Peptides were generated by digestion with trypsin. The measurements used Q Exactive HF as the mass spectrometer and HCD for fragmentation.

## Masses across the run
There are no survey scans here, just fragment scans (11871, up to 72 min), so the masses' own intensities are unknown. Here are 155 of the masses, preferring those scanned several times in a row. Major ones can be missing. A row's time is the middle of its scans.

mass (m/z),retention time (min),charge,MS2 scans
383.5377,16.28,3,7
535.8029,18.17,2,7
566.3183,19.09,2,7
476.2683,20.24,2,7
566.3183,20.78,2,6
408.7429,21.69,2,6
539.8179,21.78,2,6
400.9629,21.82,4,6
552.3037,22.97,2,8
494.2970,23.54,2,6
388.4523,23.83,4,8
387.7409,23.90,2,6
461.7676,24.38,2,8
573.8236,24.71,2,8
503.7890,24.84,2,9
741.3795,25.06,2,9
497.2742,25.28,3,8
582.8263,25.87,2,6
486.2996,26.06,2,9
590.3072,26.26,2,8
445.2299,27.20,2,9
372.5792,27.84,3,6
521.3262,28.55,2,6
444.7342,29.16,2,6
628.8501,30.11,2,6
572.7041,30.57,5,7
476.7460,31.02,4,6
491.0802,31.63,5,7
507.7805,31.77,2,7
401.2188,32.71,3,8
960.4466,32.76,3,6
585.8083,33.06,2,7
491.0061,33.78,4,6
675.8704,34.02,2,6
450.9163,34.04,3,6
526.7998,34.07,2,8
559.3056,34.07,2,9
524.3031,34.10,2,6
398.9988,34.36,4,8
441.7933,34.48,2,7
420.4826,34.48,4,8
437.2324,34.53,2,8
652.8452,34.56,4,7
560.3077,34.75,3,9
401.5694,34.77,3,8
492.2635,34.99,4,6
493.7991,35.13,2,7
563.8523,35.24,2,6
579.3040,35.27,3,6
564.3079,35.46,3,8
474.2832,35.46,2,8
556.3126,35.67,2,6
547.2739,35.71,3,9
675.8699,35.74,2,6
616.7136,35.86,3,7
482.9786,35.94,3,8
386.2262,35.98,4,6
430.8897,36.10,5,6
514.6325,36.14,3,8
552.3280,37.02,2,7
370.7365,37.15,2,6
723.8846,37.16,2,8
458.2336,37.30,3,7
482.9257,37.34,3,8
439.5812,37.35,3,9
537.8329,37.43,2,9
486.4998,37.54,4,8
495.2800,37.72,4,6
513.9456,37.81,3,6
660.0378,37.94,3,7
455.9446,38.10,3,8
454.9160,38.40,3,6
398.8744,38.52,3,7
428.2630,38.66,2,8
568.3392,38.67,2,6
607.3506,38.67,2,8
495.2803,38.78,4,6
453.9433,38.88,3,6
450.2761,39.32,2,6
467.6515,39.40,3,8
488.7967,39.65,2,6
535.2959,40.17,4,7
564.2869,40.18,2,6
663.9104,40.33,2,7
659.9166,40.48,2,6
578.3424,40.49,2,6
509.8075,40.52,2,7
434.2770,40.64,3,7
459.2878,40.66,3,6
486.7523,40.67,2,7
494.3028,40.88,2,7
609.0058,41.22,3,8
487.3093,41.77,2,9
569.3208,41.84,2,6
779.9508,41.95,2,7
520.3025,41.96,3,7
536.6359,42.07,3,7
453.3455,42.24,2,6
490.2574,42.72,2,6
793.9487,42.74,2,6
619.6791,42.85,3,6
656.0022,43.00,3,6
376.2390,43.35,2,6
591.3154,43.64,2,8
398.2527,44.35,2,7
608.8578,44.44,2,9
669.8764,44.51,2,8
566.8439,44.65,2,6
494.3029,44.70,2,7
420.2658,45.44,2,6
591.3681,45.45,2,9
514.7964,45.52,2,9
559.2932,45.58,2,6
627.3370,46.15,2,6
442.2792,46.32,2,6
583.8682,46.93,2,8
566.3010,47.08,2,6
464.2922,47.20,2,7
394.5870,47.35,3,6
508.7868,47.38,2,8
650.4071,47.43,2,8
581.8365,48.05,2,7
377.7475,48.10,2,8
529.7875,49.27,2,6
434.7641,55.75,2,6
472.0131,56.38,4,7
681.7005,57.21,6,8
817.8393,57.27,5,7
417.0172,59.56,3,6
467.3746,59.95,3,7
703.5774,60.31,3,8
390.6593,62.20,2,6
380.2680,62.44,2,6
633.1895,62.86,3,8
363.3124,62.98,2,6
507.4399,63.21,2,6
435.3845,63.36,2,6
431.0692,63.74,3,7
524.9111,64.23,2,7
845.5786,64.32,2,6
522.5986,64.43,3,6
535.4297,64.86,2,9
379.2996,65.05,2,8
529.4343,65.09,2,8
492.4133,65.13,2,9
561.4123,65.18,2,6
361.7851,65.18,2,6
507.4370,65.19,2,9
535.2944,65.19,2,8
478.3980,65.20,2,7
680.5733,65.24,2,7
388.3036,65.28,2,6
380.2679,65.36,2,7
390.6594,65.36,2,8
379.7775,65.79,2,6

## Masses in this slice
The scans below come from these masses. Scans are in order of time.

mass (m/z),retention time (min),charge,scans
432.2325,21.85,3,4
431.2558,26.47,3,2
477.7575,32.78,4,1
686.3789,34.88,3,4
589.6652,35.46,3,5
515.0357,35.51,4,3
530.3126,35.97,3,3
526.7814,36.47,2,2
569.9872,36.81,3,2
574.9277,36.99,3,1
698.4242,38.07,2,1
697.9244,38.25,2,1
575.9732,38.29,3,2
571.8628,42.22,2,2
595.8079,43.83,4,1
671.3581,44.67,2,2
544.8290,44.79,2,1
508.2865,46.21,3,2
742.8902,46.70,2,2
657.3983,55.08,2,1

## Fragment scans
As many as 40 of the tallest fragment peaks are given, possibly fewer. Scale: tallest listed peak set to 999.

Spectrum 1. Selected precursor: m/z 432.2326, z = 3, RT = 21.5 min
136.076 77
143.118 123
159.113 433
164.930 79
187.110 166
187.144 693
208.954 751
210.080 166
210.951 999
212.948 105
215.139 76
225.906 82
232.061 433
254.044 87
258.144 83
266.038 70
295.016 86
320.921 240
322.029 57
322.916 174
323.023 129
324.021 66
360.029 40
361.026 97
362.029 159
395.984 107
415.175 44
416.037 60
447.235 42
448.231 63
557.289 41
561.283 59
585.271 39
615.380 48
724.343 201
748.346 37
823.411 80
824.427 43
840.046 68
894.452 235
Top candidate: TLSVAVYNHYK - 99%
Peaks accounted for: 136.076 -> Imm-Y; 187.144 -> a2; 215.139 -> b2; 258.144 -> int. SVA; 415.175 -> int. YNH; 447.235 -> y3; 561.283 -> y4; 724.343 -> y5; 823.411 -> y6; 894.452 -> y7

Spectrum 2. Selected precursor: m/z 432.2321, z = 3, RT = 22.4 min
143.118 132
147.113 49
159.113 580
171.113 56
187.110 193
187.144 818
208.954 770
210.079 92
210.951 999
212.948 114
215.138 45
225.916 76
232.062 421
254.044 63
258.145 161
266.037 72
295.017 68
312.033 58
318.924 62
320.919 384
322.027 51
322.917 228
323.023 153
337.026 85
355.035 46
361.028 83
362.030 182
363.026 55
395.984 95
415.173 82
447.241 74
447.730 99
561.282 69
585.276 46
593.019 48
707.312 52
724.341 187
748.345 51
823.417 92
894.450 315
The same precursor as scan 1. Shared peaks include that scan's b2, y3, y4, y5, y6 and y7.
Top candidate: TLSVAVYNHYK - 99%
Peaks accounted for: 147.113 -> y1; 187.144 -> a2; 215.138 -> b2; 258.145 -> int. SVA; 415.173 -> int. YNH; 447.241 -> y3; 447.730 -> y7(2+); 561.282 -> y4; 707.312 -> y5-17; 724.341 -> y5; 823.417 -> y6; 894.450 -> y7

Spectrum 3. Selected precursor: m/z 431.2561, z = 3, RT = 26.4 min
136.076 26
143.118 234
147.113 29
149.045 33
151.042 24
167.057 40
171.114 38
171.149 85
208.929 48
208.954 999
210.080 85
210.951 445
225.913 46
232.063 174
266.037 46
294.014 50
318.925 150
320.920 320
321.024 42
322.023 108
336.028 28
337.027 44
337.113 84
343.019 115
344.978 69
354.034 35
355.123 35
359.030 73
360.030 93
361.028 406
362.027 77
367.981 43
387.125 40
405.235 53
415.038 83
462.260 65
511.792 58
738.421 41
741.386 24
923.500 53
Top candidate: GLVVNAGHGLNLK - 90%
Peaks accounted for: 143.118 -> a2; 147.113 -> y1; 171.114 -> b2; 405.235 -> y8(2+); 462.260 -> y9(2+); 511.792 -> y10(2+); 738.421 -> y7; 923.500 -> y9

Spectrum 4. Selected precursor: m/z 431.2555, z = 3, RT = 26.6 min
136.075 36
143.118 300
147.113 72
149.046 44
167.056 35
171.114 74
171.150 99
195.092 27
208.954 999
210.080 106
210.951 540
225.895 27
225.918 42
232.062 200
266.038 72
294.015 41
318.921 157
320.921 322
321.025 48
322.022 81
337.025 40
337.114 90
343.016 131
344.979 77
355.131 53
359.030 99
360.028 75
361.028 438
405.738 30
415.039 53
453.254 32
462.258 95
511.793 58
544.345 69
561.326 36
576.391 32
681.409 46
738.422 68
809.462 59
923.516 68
Same precursor as scan 3 and at about the same time. The peaks in common include that scan's b2, y1, y7, y9, y9(2+) and y10(2+).
Top candidate: GLVVNAGHGLNLK - 99%
Peaks accounted for: 143.118 -> a2; 147.113 -> y1; 171.114 -> b2; 462.258 -> y9(2+); 511.793 -> y10(2+); 544.345 -> y5; 561.326 -> y11(2+); 681.409 -> y6; 738.422 -> y7; 809.462 -> y8; 923.516 -> y9

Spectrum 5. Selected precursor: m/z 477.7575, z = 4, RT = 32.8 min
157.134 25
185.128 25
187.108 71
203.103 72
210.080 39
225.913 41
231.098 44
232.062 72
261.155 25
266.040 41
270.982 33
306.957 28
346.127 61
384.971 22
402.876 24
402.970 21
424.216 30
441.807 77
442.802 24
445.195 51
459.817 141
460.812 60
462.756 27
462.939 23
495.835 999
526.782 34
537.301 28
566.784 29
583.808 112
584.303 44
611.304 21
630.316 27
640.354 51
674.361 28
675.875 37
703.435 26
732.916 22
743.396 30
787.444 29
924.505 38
Top candidate: TEDVLALNGAHLHLYNK - 99%
Peaks accounted for: 203.103 -> a2; 231.098 -> b2; 261.155 -> y2; 346.127 -> b3; 424.216 -> y3; 445.195 -> b4; 462.756 -> y7(2+); 526.782 -> y9(2+); 537.301 -> y4; 583.808 -> y10(2+); 611.304 -> b6-18; 640.354 -> y11(2+); 674.361 -> y5; 675.875 -> y12(2+); 787.444 -> y6; 924.505 -> y7

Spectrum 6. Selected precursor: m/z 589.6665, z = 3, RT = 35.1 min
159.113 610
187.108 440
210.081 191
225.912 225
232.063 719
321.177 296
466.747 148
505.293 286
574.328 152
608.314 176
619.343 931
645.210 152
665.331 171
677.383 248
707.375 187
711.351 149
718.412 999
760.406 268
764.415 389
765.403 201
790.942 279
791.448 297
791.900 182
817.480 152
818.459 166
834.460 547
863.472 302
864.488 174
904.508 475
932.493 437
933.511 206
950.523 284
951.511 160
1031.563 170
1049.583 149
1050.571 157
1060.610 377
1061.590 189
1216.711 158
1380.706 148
Top candidate: VSGGLHGVGVSVVNALSSK - 99%
Peaks accounted for: 159.113 -> a2; 187.108 -> b2; 321.177 -> y3; 466.747 -> b11-18(2+); 505.293 -> y5; 608.314 -> b7; 619.343 -> y6; 677.383 -> y14(2+); 707.375 -> b8; 718.412 -> y7; 764.415 -> b9; 790.942 -> y17(2+); 791.448 -> y17(2+) M+1; 817.480 -> y8; 834.460 -> y18(2+); 863.472 -> b10; 904.508 -> y9; 932.493 -> b11-18; 950.523 -> b11; 1031.563 -> b12-18; 1049.583 -> b12; 1060.610 -> y11; 1216.711 -> y13

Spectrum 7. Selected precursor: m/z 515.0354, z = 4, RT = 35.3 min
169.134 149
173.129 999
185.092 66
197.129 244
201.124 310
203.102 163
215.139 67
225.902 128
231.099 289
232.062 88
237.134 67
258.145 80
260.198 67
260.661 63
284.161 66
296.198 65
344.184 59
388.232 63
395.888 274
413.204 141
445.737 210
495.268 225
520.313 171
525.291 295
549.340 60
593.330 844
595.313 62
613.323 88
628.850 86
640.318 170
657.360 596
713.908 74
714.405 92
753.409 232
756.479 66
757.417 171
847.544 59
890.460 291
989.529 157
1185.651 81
Top candidate: SLTELSIGAPVVHIDHGVGR - 99%
Peaks accounted for: 169.134 -> int. PV-28; 173.129 -> a2; 197.129 -> int. PV; 201.124 -> b2; 203.102 -> int. TE-28; 215.139 -> int. LT; 231.099 -> int. TE; 237.134 -> int. VH; 258.145 -> int. SIG; 284.161 -> b3-18; 296.198 -> int. PVV; 344.184 -> int. LTE; 388.232 -> y4; 395.888 -> y11(3+); 413.204 -> b4-18; 445.737 -> y8(2+); 495.268 -> y9(2+); 525.291 -> y5; 593.330 -> y11(2+); 613.323 -> b6-18; 628.850 -> y12(2+); 640.318 -> y6; 657.360 -> y13(2+); 713.908 -> y14(2+); 714.405 -> y14(2+) M+1; 753.409 -> y7; 757.417 -> y15(2+); 890.460 -> y8; 989.529 -> y9; 1185.651 -> y11

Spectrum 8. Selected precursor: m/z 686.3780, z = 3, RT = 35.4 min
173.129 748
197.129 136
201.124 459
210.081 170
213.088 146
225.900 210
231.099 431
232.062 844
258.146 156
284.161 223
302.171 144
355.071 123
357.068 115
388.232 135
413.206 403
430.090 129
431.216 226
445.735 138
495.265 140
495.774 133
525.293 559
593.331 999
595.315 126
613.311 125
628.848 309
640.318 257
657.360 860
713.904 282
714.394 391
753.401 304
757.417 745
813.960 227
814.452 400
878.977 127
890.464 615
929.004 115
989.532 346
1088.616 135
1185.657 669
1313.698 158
Same neutral mass as scan 7, at another charge and at about the same time. The peaks in common include scan 7's y9, y9(2+), y11, y11(2+), y12(2+), y13(2+), y14(2+) and y15(2+).
Top candidate: SLTELSIGAPVVHIDHGVGR - 99%
Peaks accounted for: 173.129 -> a2; 197.129 -> int. PV; 201.124 -> b2; 213.088 -> int. TE-18; 231.099 -> int. TE; 258.146 -> int. SIG; 284.161 -> b3-18; 302.171 -> b3; 388.232 -> y4; 413.206 -> b4-18; 431.216 -> b4; 445.735 -> y8(2+); 495.265 -> y9(2+); 525.293 -> y5; 593.331 -> y11(2+); 628.848 -> y12(2+); 640.318 -> y6; 657.360 -> y13(2+); 713.904 -> y14(2+); 753.401 -> y7; 757.417 -> y15(2+); 813.960 -> y16(2+); 890.464 -> y8; 929.004 -> y18(2+); 989.532 -> y9; 1185.657 -> y11; 1313.698 -> y13

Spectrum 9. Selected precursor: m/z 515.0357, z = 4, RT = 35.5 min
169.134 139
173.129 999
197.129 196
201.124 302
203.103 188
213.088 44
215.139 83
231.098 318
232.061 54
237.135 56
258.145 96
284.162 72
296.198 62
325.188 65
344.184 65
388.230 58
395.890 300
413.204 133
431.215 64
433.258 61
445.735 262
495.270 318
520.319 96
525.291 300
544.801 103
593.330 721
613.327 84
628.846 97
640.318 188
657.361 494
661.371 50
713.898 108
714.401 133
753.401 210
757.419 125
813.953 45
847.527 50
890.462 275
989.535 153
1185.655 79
Same precursor as scan 7 and at about the same time. Recurring here: scan 7's y9(2+), y11, y11(2+), y11(3+), y12(2+), y13(2+), y14(2+) and y15(2+).
Top candidate: SLTELSIGAPVVHIDHGVGR - 99%
Peaks accounted for: 169.134 -> int. PV-28; 173.129 -> a2; 197.129 -> int. PV; 201.124 -> b2; 203.103 -> int. TE-28; 213.088 -> int. TE-18; 215.139 -> int. LT; 231.098 -> int. TE; 237.135 -> int. VH; 258.145 -> int. SIG; 284.162 -> b3-18; 296.198 -> int. PVV; 325.188 -> int. GAPV; 344.184 -> int. LTE; 388.230 -> y4; 395.890 -> y11(3+); 413.204 -> b4-18; 431.215 -> b4; 433.258 -> int. PVVH; 445.735 -> y8(2+); 495.270 -> y9(2+); 525.291 -> y5; 544.801 -> y10(2+); 593.330 -> y11(2+); 613.327 -> b6-18; 628.846 -> y12(2+); 640.318 -> y6; 657.361 -> y13(2+); 661.371 -> int. PVVHID; 713.898 -> y14(2+); 714.401 -> y14(2+) M+1; 753.401 -> y7; 757.419 -> y15(2+); 813.953 -> y16(2+); 890.462 -> y8; 989.535 -> y9; 1185.655 -> y11

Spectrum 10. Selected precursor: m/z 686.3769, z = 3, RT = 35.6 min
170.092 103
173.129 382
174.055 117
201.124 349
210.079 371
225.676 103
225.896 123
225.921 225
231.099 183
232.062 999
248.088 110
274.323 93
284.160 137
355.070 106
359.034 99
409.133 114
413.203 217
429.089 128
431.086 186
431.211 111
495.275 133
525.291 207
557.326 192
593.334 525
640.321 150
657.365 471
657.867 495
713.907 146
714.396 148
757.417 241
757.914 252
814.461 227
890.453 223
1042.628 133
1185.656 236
The same precursor as scan 8 and at about the same time. Shared peaks include scan 8's y6, y8, y9(2+), y11, y11(2+), y13(2+), y14(2+) and y15(2+).
Top candidate: SLTELSIGAPVVHIDHGVGR - 99%
Peaks accounted for: 173.129 -> a2; 201.124 -> b2; 231.099 -> int. TE; 284.160 -> b3-18; 413.203 -> b4-18; 431.211 -> b4; 495.275 -> y9(2+); 525.291 -> y5; 593.334 -> y11(2+); 640.321 -> y6; 657.365 -> y13(2+); 657.867 -> y13(2+) M+1; 713.907 -> y14(2+); 757.417 -> y15(2+); 757.914 -> b15-18(2+); 890.453 -> y8; 1185.656 -> y11

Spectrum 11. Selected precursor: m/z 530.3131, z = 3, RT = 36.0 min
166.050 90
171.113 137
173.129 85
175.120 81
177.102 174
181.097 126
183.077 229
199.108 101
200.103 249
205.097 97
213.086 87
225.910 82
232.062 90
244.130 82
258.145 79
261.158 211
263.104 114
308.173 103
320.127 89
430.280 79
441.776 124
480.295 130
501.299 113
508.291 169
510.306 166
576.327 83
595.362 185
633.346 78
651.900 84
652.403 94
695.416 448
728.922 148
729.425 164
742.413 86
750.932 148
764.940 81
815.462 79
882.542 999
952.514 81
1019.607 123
Top candidate: AQSIGLHPEIILAAR - 99%
Peaks accounted for: 171.113 -> int. IG; 175.120 -> y1; 183.077 -> b2-17; 200.103 -> b2; 258.145 -> int. SIG; 308.173 -> int. GLH; 430.280 -> y4; 441.776 -> y8(2+); 501.299 -> y9-18(2+); 510.306 -> y9(2+); 595.362 -> y11(2+); 651.900 -> y12(2+); 652.403 -> y12(2+) M+1; 695.416 -> y13(2+); 750.932 -> y14-17(2+); 882.542 -> y8; 1019.607 -> y9

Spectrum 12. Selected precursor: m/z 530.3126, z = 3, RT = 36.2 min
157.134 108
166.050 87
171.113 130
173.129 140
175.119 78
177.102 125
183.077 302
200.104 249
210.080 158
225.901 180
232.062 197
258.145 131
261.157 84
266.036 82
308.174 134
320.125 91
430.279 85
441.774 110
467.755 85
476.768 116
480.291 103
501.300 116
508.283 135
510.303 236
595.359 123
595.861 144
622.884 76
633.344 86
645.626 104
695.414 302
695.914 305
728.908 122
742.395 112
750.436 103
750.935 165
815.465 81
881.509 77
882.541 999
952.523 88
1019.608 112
The same precursor as scan 11 and at about the same time. Recurring here: scan 11's y1, y4, y8, y8(2+), y9, y9(2+), y11(2+) and y13(2+).
Top candidate: AQSIGLHPEIILAAR - 90%
Peaks accounted for: 171.113 -> int. IG; 175.119 -> y1; 183.077 -> b2-17; 200.104 -> b2; 258.145 -> int. SIG; 308.174 -> int. GLH; 430.279 -> y4; 441.774 -> y8(2+); 501.300 -> y9-18(2+); 510.303 -> y9(2+); 595.359 -> y11(2+); 595.861 -> y11(2+) M+1; 695.414 -> y13(2+); 695.914 -> y13(2+) M+1; 750.436 -> y14-18(2+); 750.935 -> y14-17(2+); 882.541 -> y8; 1019.608 -> y9

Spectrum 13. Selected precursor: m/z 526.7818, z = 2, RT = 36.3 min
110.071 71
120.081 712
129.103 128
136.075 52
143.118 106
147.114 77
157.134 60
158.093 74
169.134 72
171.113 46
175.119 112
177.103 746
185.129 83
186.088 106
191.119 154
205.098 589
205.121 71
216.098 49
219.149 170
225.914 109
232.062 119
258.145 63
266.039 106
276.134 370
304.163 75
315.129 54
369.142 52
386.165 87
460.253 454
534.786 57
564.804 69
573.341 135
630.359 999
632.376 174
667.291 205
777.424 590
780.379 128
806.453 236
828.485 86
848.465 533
Top candidate: GFAFGLGVER - 99%
Peaks accounted for: 120.081 -> Imm-F; 143.118 -> int. GL-28; 158.093 -> y1-17; 171.113 -> int. GL; 175.119 -> y1; 177.103 -> a2; 205.098 -> b2; 276.134 -> b3; 304.163 -> y2; 460.253 -> y4; 573.341 -> y5; 630.359 -> y6; 777.424 -> y7; 848.465 -> y8

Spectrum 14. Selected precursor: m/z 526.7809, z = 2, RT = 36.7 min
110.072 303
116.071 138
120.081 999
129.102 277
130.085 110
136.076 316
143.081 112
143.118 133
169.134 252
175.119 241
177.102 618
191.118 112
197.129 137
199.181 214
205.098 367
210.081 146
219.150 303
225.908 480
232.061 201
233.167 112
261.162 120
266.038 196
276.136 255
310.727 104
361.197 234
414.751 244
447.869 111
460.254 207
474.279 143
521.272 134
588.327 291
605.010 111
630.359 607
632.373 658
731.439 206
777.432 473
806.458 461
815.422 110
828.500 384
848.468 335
Same precursor as scan 13 and at about the same time. Shared peaks include scan 13's b2, b3, y1, y4, y6, y7 and y8.
Top candidate: GFAFGLGVER - 99%
Peaks accounted for: 120.081 -> Imm-F; 175.119 -> y1; 177.102 -> a2; 205.098 -> b2; 276.136 -> b3; 460.254 -> y4; 630.359 -> y6; 777.432 -> y7; 848.468 -> y8

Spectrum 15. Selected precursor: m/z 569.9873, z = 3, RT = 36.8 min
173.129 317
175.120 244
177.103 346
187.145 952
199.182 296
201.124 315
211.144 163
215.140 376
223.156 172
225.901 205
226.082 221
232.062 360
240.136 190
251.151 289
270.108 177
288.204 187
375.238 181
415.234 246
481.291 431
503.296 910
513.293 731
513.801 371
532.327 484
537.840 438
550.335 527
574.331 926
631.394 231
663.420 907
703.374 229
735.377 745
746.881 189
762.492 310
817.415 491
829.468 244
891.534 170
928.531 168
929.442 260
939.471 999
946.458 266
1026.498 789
Top candidate: HIISVLVENEAGALSR - 99%
Peaks accounted for: 175.120 -> y1; 223.156 -> a2; 251.151 -> b2; 375.238 -> y3; 503.296 -> y5; 532.327 -> b5-18; 550.335 -> b5; 574.331 -> y6; 663.420 -> b6; 703.374 -> y7; 762.492 -> b7; 817.415 -> y8; 891.534 -> b8; 929.442 -> y9-17; 946.458 -> y9

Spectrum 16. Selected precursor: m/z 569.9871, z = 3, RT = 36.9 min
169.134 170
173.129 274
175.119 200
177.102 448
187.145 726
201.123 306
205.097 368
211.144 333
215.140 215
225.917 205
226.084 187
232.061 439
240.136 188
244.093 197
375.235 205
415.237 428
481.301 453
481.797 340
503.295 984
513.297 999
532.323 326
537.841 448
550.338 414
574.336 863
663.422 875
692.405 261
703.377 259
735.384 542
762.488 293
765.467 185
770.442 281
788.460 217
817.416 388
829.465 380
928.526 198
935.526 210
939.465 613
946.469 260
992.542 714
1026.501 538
Same precursor as scan 15 and at about the same time. Shared peaks include scan 15's b7, y1, y3, y5, y6, y7, y8 and y9.
Top candidate: HIISVLVENEAGALSR - 99%
Peaks accounted for: 175.119 -> y1; 375.235 -> y3; 503.295 -> y5; 532.323 -> b5-18; 550.338 -> b5; 574.336 -> y6; 663.422 -> b6; 703.377 -> y7; 762.488 -> b7; 817.416 -> y8; 946.469 -> y9

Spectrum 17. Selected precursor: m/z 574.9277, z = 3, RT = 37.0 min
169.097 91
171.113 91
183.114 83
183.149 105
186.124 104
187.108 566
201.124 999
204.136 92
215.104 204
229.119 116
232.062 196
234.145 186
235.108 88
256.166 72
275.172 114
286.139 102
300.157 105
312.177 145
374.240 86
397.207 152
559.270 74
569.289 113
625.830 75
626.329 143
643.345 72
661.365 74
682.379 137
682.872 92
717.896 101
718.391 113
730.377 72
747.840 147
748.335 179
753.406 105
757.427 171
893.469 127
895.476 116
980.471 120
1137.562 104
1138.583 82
Top candidate: DLDFDHSYSFVYSK - 99%
Peaks accounted for: 201.124 -> a2; 229.119 -> b2; 234.145 -> y2; 397.207 -> y3; 559.270 -> y9(2+); 643.345 -> y5; 730.377 -> y6; 980.471 -> y8

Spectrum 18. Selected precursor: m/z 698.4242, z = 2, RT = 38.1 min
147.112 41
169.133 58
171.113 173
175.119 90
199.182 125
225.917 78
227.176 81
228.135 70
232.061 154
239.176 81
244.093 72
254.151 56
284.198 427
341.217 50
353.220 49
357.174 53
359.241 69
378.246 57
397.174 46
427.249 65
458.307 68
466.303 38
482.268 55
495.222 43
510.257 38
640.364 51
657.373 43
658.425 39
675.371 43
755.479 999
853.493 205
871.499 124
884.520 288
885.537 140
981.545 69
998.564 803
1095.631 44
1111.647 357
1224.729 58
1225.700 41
Top candidate: GIILNEPTVVAIR at M+1 - 99%
Peaks accounted for: 171.113 -> b2; 175.119 -> y1; 199.182 -> int. II-28; 227.176 -> int. II; 228.135 -> int. LN; 244.093 -> int. NE; 284.198 -> b3; 341.217 -> int. ILN; 357.174 -> int. LNE; 359.241 -> y3; 378.246 -> y7(2+); 458.307 -> y4; 640.364 -> b6; 658.425 -> y6; 755.479 -> y7; 884.520 -> y8; 981.545 -> y9-17; 998.564 -> y9; 1111.647 -> y10; 1224.729 -> y11

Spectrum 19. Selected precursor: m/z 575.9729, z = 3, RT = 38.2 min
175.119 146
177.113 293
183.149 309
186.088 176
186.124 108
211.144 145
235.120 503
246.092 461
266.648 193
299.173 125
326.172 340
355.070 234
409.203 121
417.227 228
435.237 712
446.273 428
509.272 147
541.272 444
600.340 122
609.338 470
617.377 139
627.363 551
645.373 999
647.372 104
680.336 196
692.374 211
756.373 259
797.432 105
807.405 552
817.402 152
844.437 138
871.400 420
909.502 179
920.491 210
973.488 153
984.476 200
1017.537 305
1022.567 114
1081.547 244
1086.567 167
Top candidate: HPSIPLPLDM(+15.99)YGTLR - 99%
Peaks accounted for: 175.119 -> y1; 183.149 -> int. IP-28; 186.124 -> y3-18(2+); 211.144 -> int. IP; 235.120 -> b2; 266.648 -> b5(2+); 326.172 -> int. PLD; 417.227 -> b4-18; 435.237 -> b4; 446.273 -> y4; 509.272 -> y9-64(2+); 541.272 -> y9(2+); 609.338 -> y5; 617.377 -> a6; 627.363 -> b6-18; 645.373 -> b6; 692.374 -> y6-64; 756.373 -> y6; 807.405 -> y7-64; 871.400 -> y7; 920.491 -> y8-64; 984.476 -> y8; 1017.537 -> y9-64; 1081.547 -> y9

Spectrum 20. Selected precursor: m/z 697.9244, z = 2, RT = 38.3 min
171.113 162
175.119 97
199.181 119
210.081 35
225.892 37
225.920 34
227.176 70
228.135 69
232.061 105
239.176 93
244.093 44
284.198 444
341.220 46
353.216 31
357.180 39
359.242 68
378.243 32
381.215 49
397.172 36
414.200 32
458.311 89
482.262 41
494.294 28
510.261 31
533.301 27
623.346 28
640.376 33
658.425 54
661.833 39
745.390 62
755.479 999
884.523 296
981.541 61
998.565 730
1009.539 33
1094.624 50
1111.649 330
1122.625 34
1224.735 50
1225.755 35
Top candidate: GIILNEPTVVAIR - 99%
Peaks accounted for: 171.113 -> b2; 175.119 -> y1; 199.181 -> int. II-28; 227.176 -> int. II; 228.135 -> int. LN; 244.093 -> int. NE; 284.198 -> b3; 341.220 -> int. ILN; 357.180 -> int. LNE; 359.242 -> y3; 378.243 -> y7(2+); 458.311 -> y4; 494.294 -> b5-17; 623.346 -> b6-17; 658.425 -> y6; 755.479 -> y7; 884.523 -> y8; 981.541 -> y9-17; 998.565 -> y9; 1094.624 -> y10-17; 1111.649 -> y10; 1224.735 -> y11

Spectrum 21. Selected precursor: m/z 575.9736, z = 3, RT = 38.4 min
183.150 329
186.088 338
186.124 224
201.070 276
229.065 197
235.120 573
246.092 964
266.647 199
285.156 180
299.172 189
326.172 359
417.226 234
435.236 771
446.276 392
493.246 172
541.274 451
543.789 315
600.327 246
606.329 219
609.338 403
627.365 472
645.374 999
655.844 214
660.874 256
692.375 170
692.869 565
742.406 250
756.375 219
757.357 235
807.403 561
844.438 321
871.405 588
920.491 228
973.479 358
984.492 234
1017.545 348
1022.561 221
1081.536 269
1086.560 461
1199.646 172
Same precursor as scan 19 and at about the same time. The peaks in common include that scan's b6, y4, y5, y6, y7, y8, y9 and y9(2+).
Top candidate: HPSIPLPLDM(+15.99)YGTLR - 99%
Peaks accounted for: 186.124 -> y3-18(2+); 235.120 -> b2; 266.647 -> b5(2+); 326.172 -> int. PLD; 417.226 -> b4-18; 435.236 -> b4; 446.276 -> y4; 541.274 -> y9(2+); 609.338 -> y5; 627.365 -> b6-18; 645.374 -> b6; 692.375 -> y6-64; 756.375 -> y6; 807.403 -> y7-64; 871.405 -> y7; 920.491 -> y8-64; 984.492 -> y8; 1017.545 -> y9-64; 1081.536 -> y9
Looks chimeric with: MNVGQILETHLGM(+15.99)AAK [z=3] - 246.092 -> b2; 493.246 -> y5; 606.329 -> y6; 844.438 -> y8; 973.479 -> y9; 1086.560 -> y10; 1199.646 -> y11

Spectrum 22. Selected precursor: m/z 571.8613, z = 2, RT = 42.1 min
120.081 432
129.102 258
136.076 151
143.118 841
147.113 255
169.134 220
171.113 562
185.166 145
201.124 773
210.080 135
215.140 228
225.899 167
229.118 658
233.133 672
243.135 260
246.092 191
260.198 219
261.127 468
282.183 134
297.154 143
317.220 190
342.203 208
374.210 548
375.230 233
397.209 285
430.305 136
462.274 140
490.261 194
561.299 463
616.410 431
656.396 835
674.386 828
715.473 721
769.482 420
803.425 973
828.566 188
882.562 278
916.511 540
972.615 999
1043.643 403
Top candidate: VAGSIVSVLGLK - 99%
Peaks accounted for: 129.102 -> y1-18; 143.118 -> a2; 147.113 -> y1; 171.113 -> b2; 260.198 -> y2; 297.154 -> b4-18; 317.220 -> y3; 430.305 -> y4; 616.410 -> y6; 715.473 -> y7; 828.566 -> y8; 972.615 -> y10; 1043.643 -> y11

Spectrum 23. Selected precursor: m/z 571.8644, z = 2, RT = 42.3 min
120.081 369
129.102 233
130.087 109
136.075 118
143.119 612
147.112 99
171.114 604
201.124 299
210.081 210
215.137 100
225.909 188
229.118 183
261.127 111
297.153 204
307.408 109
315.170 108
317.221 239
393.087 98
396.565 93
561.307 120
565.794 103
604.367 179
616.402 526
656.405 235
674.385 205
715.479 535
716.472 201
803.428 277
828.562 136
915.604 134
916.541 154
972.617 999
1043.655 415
Same precursor as scan 22 and at about the same time. The peaks in common include that scan's b2, y1, y3, y6, y7, y8, y10 and y11.
Top candidate: VAGSIVSVLGLK - 99%
Peaks accounted for: 129.102 -> y1-18; 130.087 -> y1-17; 143.119 -> a2; 147.112 -> y1; 171.114 -> b2; 201.124 -> int. SI; 297.153 -> b4-18; 315.170 -> b4; 317.221 -> y3; 616.402 -> y6; 715.479 -> y7; 828.562 -> y8; 915.604 -> y9; 972.617 -> y10; 1043.655 -> y11

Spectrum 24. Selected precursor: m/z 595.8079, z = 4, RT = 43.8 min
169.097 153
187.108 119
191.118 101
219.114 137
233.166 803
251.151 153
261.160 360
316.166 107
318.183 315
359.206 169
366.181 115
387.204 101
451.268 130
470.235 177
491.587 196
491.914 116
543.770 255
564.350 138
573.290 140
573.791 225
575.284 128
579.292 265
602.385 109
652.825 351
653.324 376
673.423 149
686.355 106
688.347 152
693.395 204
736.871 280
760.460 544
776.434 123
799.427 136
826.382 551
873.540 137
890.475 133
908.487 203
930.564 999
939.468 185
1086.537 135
Top candidate: LHSLLETNPAFAFLGGHSEPSR - 99%
Peaks accounted for: 169.097 -> int. PA; 191.118 -> int. AF-28; 219.114 -> int. AF; 233.166 -> int. FL-28; 251.151 -> b2; 261.160 -> int. FL; 316.166 -> int. PAF; 318.183 -> int. FLG; 359.206 -> y3; 366.181 -> int. FAF; 387.204 -> int. PAFA; 451.268 -> b4; 470.235 -> y9(2+); 491.587 -> y14(3+); 543.770 -> y10(2+); 564.350 -> b5; 575.284 -> y5; 579.292 -> y11(2+); 652.825 -> y12(2+); 653.324 -> y12(2+) M+1; 688.347 -> y13(2+); 693.395 -> b6; 736.871 -> y14(2+); 776.434 -> b7-18; 826.382 -> y8; 890.475 -> b8-18; 908.487 -> b8; 939.468 -> y9; 1086.537 -> y10

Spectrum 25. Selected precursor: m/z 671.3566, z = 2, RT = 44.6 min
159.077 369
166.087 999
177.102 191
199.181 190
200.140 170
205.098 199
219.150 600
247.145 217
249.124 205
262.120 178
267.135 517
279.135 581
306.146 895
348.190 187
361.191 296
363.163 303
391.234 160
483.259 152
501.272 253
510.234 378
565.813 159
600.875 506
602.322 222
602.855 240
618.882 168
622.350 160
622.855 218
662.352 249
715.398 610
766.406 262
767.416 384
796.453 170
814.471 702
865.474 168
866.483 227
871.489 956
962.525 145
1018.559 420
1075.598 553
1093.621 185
Top candidate: KGDTVTLVGFGTF - 99%
Peaks accounted for: 159.077 -> int. GT; 166.087 -> y1; 177.102 -> int. GF-28; 205.098 -> int. GF; 249.124 -> y2-18; 262.120 -> int. GFG; 267.135 -> y2; 306.146 -> y3-18; 361.191 -> int. VGFG; 483.259 -> b5-18; 501.272 -> b5; 510.234 -> y5-18; 602.322 -> b6; 662.352 -> parent-18(2+); 715.398 -> b7; 796.453 -> b8-18; 814.471 -> b8; 871.489 -> b9; 1018.559 -> b10; 1075.598 -> b11

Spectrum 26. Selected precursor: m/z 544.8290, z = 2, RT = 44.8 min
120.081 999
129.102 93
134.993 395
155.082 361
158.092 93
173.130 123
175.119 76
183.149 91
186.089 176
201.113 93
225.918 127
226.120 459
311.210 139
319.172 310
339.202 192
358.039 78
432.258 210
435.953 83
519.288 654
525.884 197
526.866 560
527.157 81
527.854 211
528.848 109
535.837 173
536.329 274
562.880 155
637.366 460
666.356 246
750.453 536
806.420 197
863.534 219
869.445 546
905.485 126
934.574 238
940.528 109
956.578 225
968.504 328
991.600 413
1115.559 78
Top candidate: PGALLTFLTR - 99%
Peaks accounted for: 120.081 -> Imm-F; 155.082 -> b2; 158.092 -> y1-17; 175.119 -> y1; 226.120 -> b3; 311.210 -> a4; 339.202 -> b4; 519.288 -> y4-17; 536.329 -> y4; 637.366 -> y5; 750.453 -> y6; 863.534 -> y7; 934.574 -> y8; 991.600 -> y9

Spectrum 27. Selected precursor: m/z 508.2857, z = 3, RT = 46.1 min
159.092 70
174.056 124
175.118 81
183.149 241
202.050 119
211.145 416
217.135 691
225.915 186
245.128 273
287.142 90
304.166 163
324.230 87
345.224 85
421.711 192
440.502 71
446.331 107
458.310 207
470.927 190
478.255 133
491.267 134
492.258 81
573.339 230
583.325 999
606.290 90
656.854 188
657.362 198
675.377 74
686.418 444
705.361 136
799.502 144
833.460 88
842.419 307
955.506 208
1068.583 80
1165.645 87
Top candidate: LPFPLLHVDTGWK - 99%
Peaks accounted for: 159.092 -> Imm-W; 183.149 -> a2; 211.145 -> b2; 217.135 -> int. PF-28; 245.128 -> int. PF; 324.230 -> int. PLL; 421.711 -> y7(2+); 478.255 -> y8(2+); 491.267 -> y4; 583.325 -> y10(2+); 606.290 -> y5; 656.854 -> y11(2+); 657.362 -> y11(2+) M+1; 705.361 -> y6; 842.419 -> y7; 955.506 -> y8; 1068.583 -> y9; 1165.645 -> y10

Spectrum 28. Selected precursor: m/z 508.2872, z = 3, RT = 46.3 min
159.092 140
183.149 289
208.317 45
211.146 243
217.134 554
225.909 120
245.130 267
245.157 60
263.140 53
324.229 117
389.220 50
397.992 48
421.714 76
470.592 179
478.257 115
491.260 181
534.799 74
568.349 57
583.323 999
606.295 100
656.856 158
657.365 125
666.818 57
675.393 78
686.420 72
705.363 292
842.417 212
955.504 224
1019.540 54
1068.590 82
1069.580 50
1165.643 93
Same precursor as scan 27 and at about the same time. The peaks in common include scan 27's y7, y7(2+), y8, y8(2+), y9, y10, y10(2+) and y11(2+).
Top candidate: LPFPLLHVDTGWK - 99%
Peaks accounted for: 159.092 -> Imm-W; 183.149 -> a2; 211.146 -> b2; 217.134 -> int. PF-28; 245.130 -> int. PF; 324.229 -> int. PLL; 389.220 -> y10(3+); 421.714 -> y7(2+); 470.592 -> y12(3+); 478.257 -> y8(2+); 491.260 -> y4; 534.799 -> y9(2+); 568.349 -> b5; 583.323 -> y10(2+); 606.295 -> y5; 656.856 -> y11(2+); 705.363 -> y6; 842.417 -> y7; 955.504 -> y8; 1068.590 -> y9; 1165.643 -> y10

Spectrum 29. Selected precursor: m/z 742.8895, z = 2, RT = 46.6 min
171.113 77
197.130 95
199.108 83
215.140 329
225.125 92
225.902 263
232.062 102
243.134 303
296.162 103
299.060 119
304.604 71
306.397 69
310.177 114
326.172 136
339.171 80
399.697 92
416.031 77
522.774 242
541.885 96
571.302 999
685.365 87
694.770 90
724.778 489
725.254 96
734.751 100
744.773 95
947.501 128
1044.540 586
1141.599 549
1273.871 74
Top candidate: ELTPPTFELFYK - 90%
Peaks accounted for: 171.113 -> int. TP-28; 199.108 -> int. TP; 215.140 -> a2; 225.125 -> b2-18; 243.134 -> b2; 296.162 -> int. TPP; 310.177 -> y2; 326.172 -> b3-18; 522.774 -> y8(2+); 571.302 -> y9(2+); 947.501 -> y7; 1044.540 -> y8; 1141.599 -> y9

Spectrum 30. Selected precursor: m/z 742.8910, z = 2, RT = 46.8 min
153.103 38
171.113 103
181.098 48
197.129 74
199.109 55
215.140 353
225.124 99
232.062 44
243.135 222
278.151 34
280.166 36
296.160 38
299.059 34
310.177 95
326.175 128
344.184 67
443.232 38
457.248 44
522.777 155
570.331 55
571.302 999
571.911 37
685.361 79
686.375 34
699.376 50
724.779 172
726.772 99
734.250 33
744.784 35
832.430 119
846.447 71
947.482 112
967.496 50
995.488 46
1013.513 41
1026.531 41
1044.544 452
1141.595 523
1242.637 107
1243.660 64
The same precursor as scan 29 and at about the same time. Shared peaks include scan 29's b2, y2, y7, y8, y8(2+), y9 and y9(2+).
Top candidate: ELTPPTFELFYK - 99%
Peaks accounted for: 171.113 -> int. TP-28; 181.098 -> int. TP-18; 199.109 -> int. TP; 215.140 -> a2; 225.124 -> b2-18; 243.135 -> b2; 278.151 -> int. TPP-18; 296.160 -> int. TPP; 310.177 -> y2; 326.175 -> b3-18; 344.184 -> b3; 443.232 -> int. PPTF; 457.248 -> y3; 522.777 -> y8(2+); 570.331 -> y4; 571.302 -> y9(2+); 685.361 -> int. PPTFEL; 699.376 -> y5; 846.447 -> y6; 947.482 -> y7; 1026.531 -> y8-18; 1044.544 -> y8; 1141.595 -> y9; 1242.637 -> y10

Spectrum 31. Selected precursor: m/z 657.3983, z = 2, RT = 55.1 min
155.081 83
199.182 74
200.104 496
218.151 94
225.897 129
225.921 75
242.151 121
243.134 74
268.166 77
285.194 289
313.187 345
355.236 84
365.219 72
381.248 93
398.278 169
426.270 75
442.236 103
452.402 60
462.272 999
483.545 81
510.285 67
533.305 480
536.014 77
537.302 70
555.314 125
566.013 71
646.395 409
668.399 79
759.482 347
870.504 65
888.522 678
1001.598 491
Top candidate: AGALLEILAPFAK - 99%
Peaks accounted for: 200.104 -> b3; 218.151 -> y2; 242.151 -> int. GAL; 243.134 -> int. LE; 285.194 -> a4; 313.187 -> b4; 355.236 -> int. GALL; 365.219 -> y3; 398.278 -> a5; 426.270 -> b5; 462.272 -> y4; 533.305 -> y5; 537.302 -> b6-18; 555.314 -> b6; 646.395 -> y6; 668.399 -> b7; 759.482 -> y7; 870.504 -> y8-18; 888.522 -> y8; 1001.598 -> y9

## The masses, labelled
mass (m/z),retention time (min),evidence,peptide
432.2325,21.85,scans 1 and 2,TLSVAVYNHYK
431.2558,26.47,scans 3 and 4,GLVVNAGHGLNLK
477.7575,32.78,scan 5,TEDVLALNGAHLHLYNK
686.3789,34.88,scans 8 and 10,SLTELSIGAPVVHIDHGVGR
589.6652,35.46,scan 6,VSGGLHGVGVSVVNALSSK
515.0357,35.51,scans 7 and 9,SLTELSIGAPVVHIDHGVGR
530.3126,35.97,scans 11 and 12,AQSIGLHPEIILAAR
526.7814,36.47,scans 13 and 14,GFAFGLGVER
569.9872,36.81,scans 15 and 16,HIISVLVENEAGALSR
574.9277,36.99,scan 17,DLDFDHSYSFVYSK
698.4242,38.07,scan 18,GIILNEPTVVAIR at M+1
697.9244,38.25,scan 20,GIILNEPTVVAIR
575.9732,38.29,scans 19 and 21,HPSIPLPLDM(+15.99)YGTLR
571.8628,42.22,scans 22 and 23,VAGSIVSVLGLK
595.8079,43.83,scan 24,LHSLLETNPAFAFLGGHSEPSR
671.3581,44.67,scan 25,KGDTVTLVGFGTF
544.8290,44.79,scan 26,PGALLTFLTR
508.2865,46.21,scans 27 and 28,LPFPLLHVDTGWK
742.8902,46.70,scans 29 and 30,ELTPPTFELFYK
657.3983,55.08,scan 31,AGALLEILAPFAK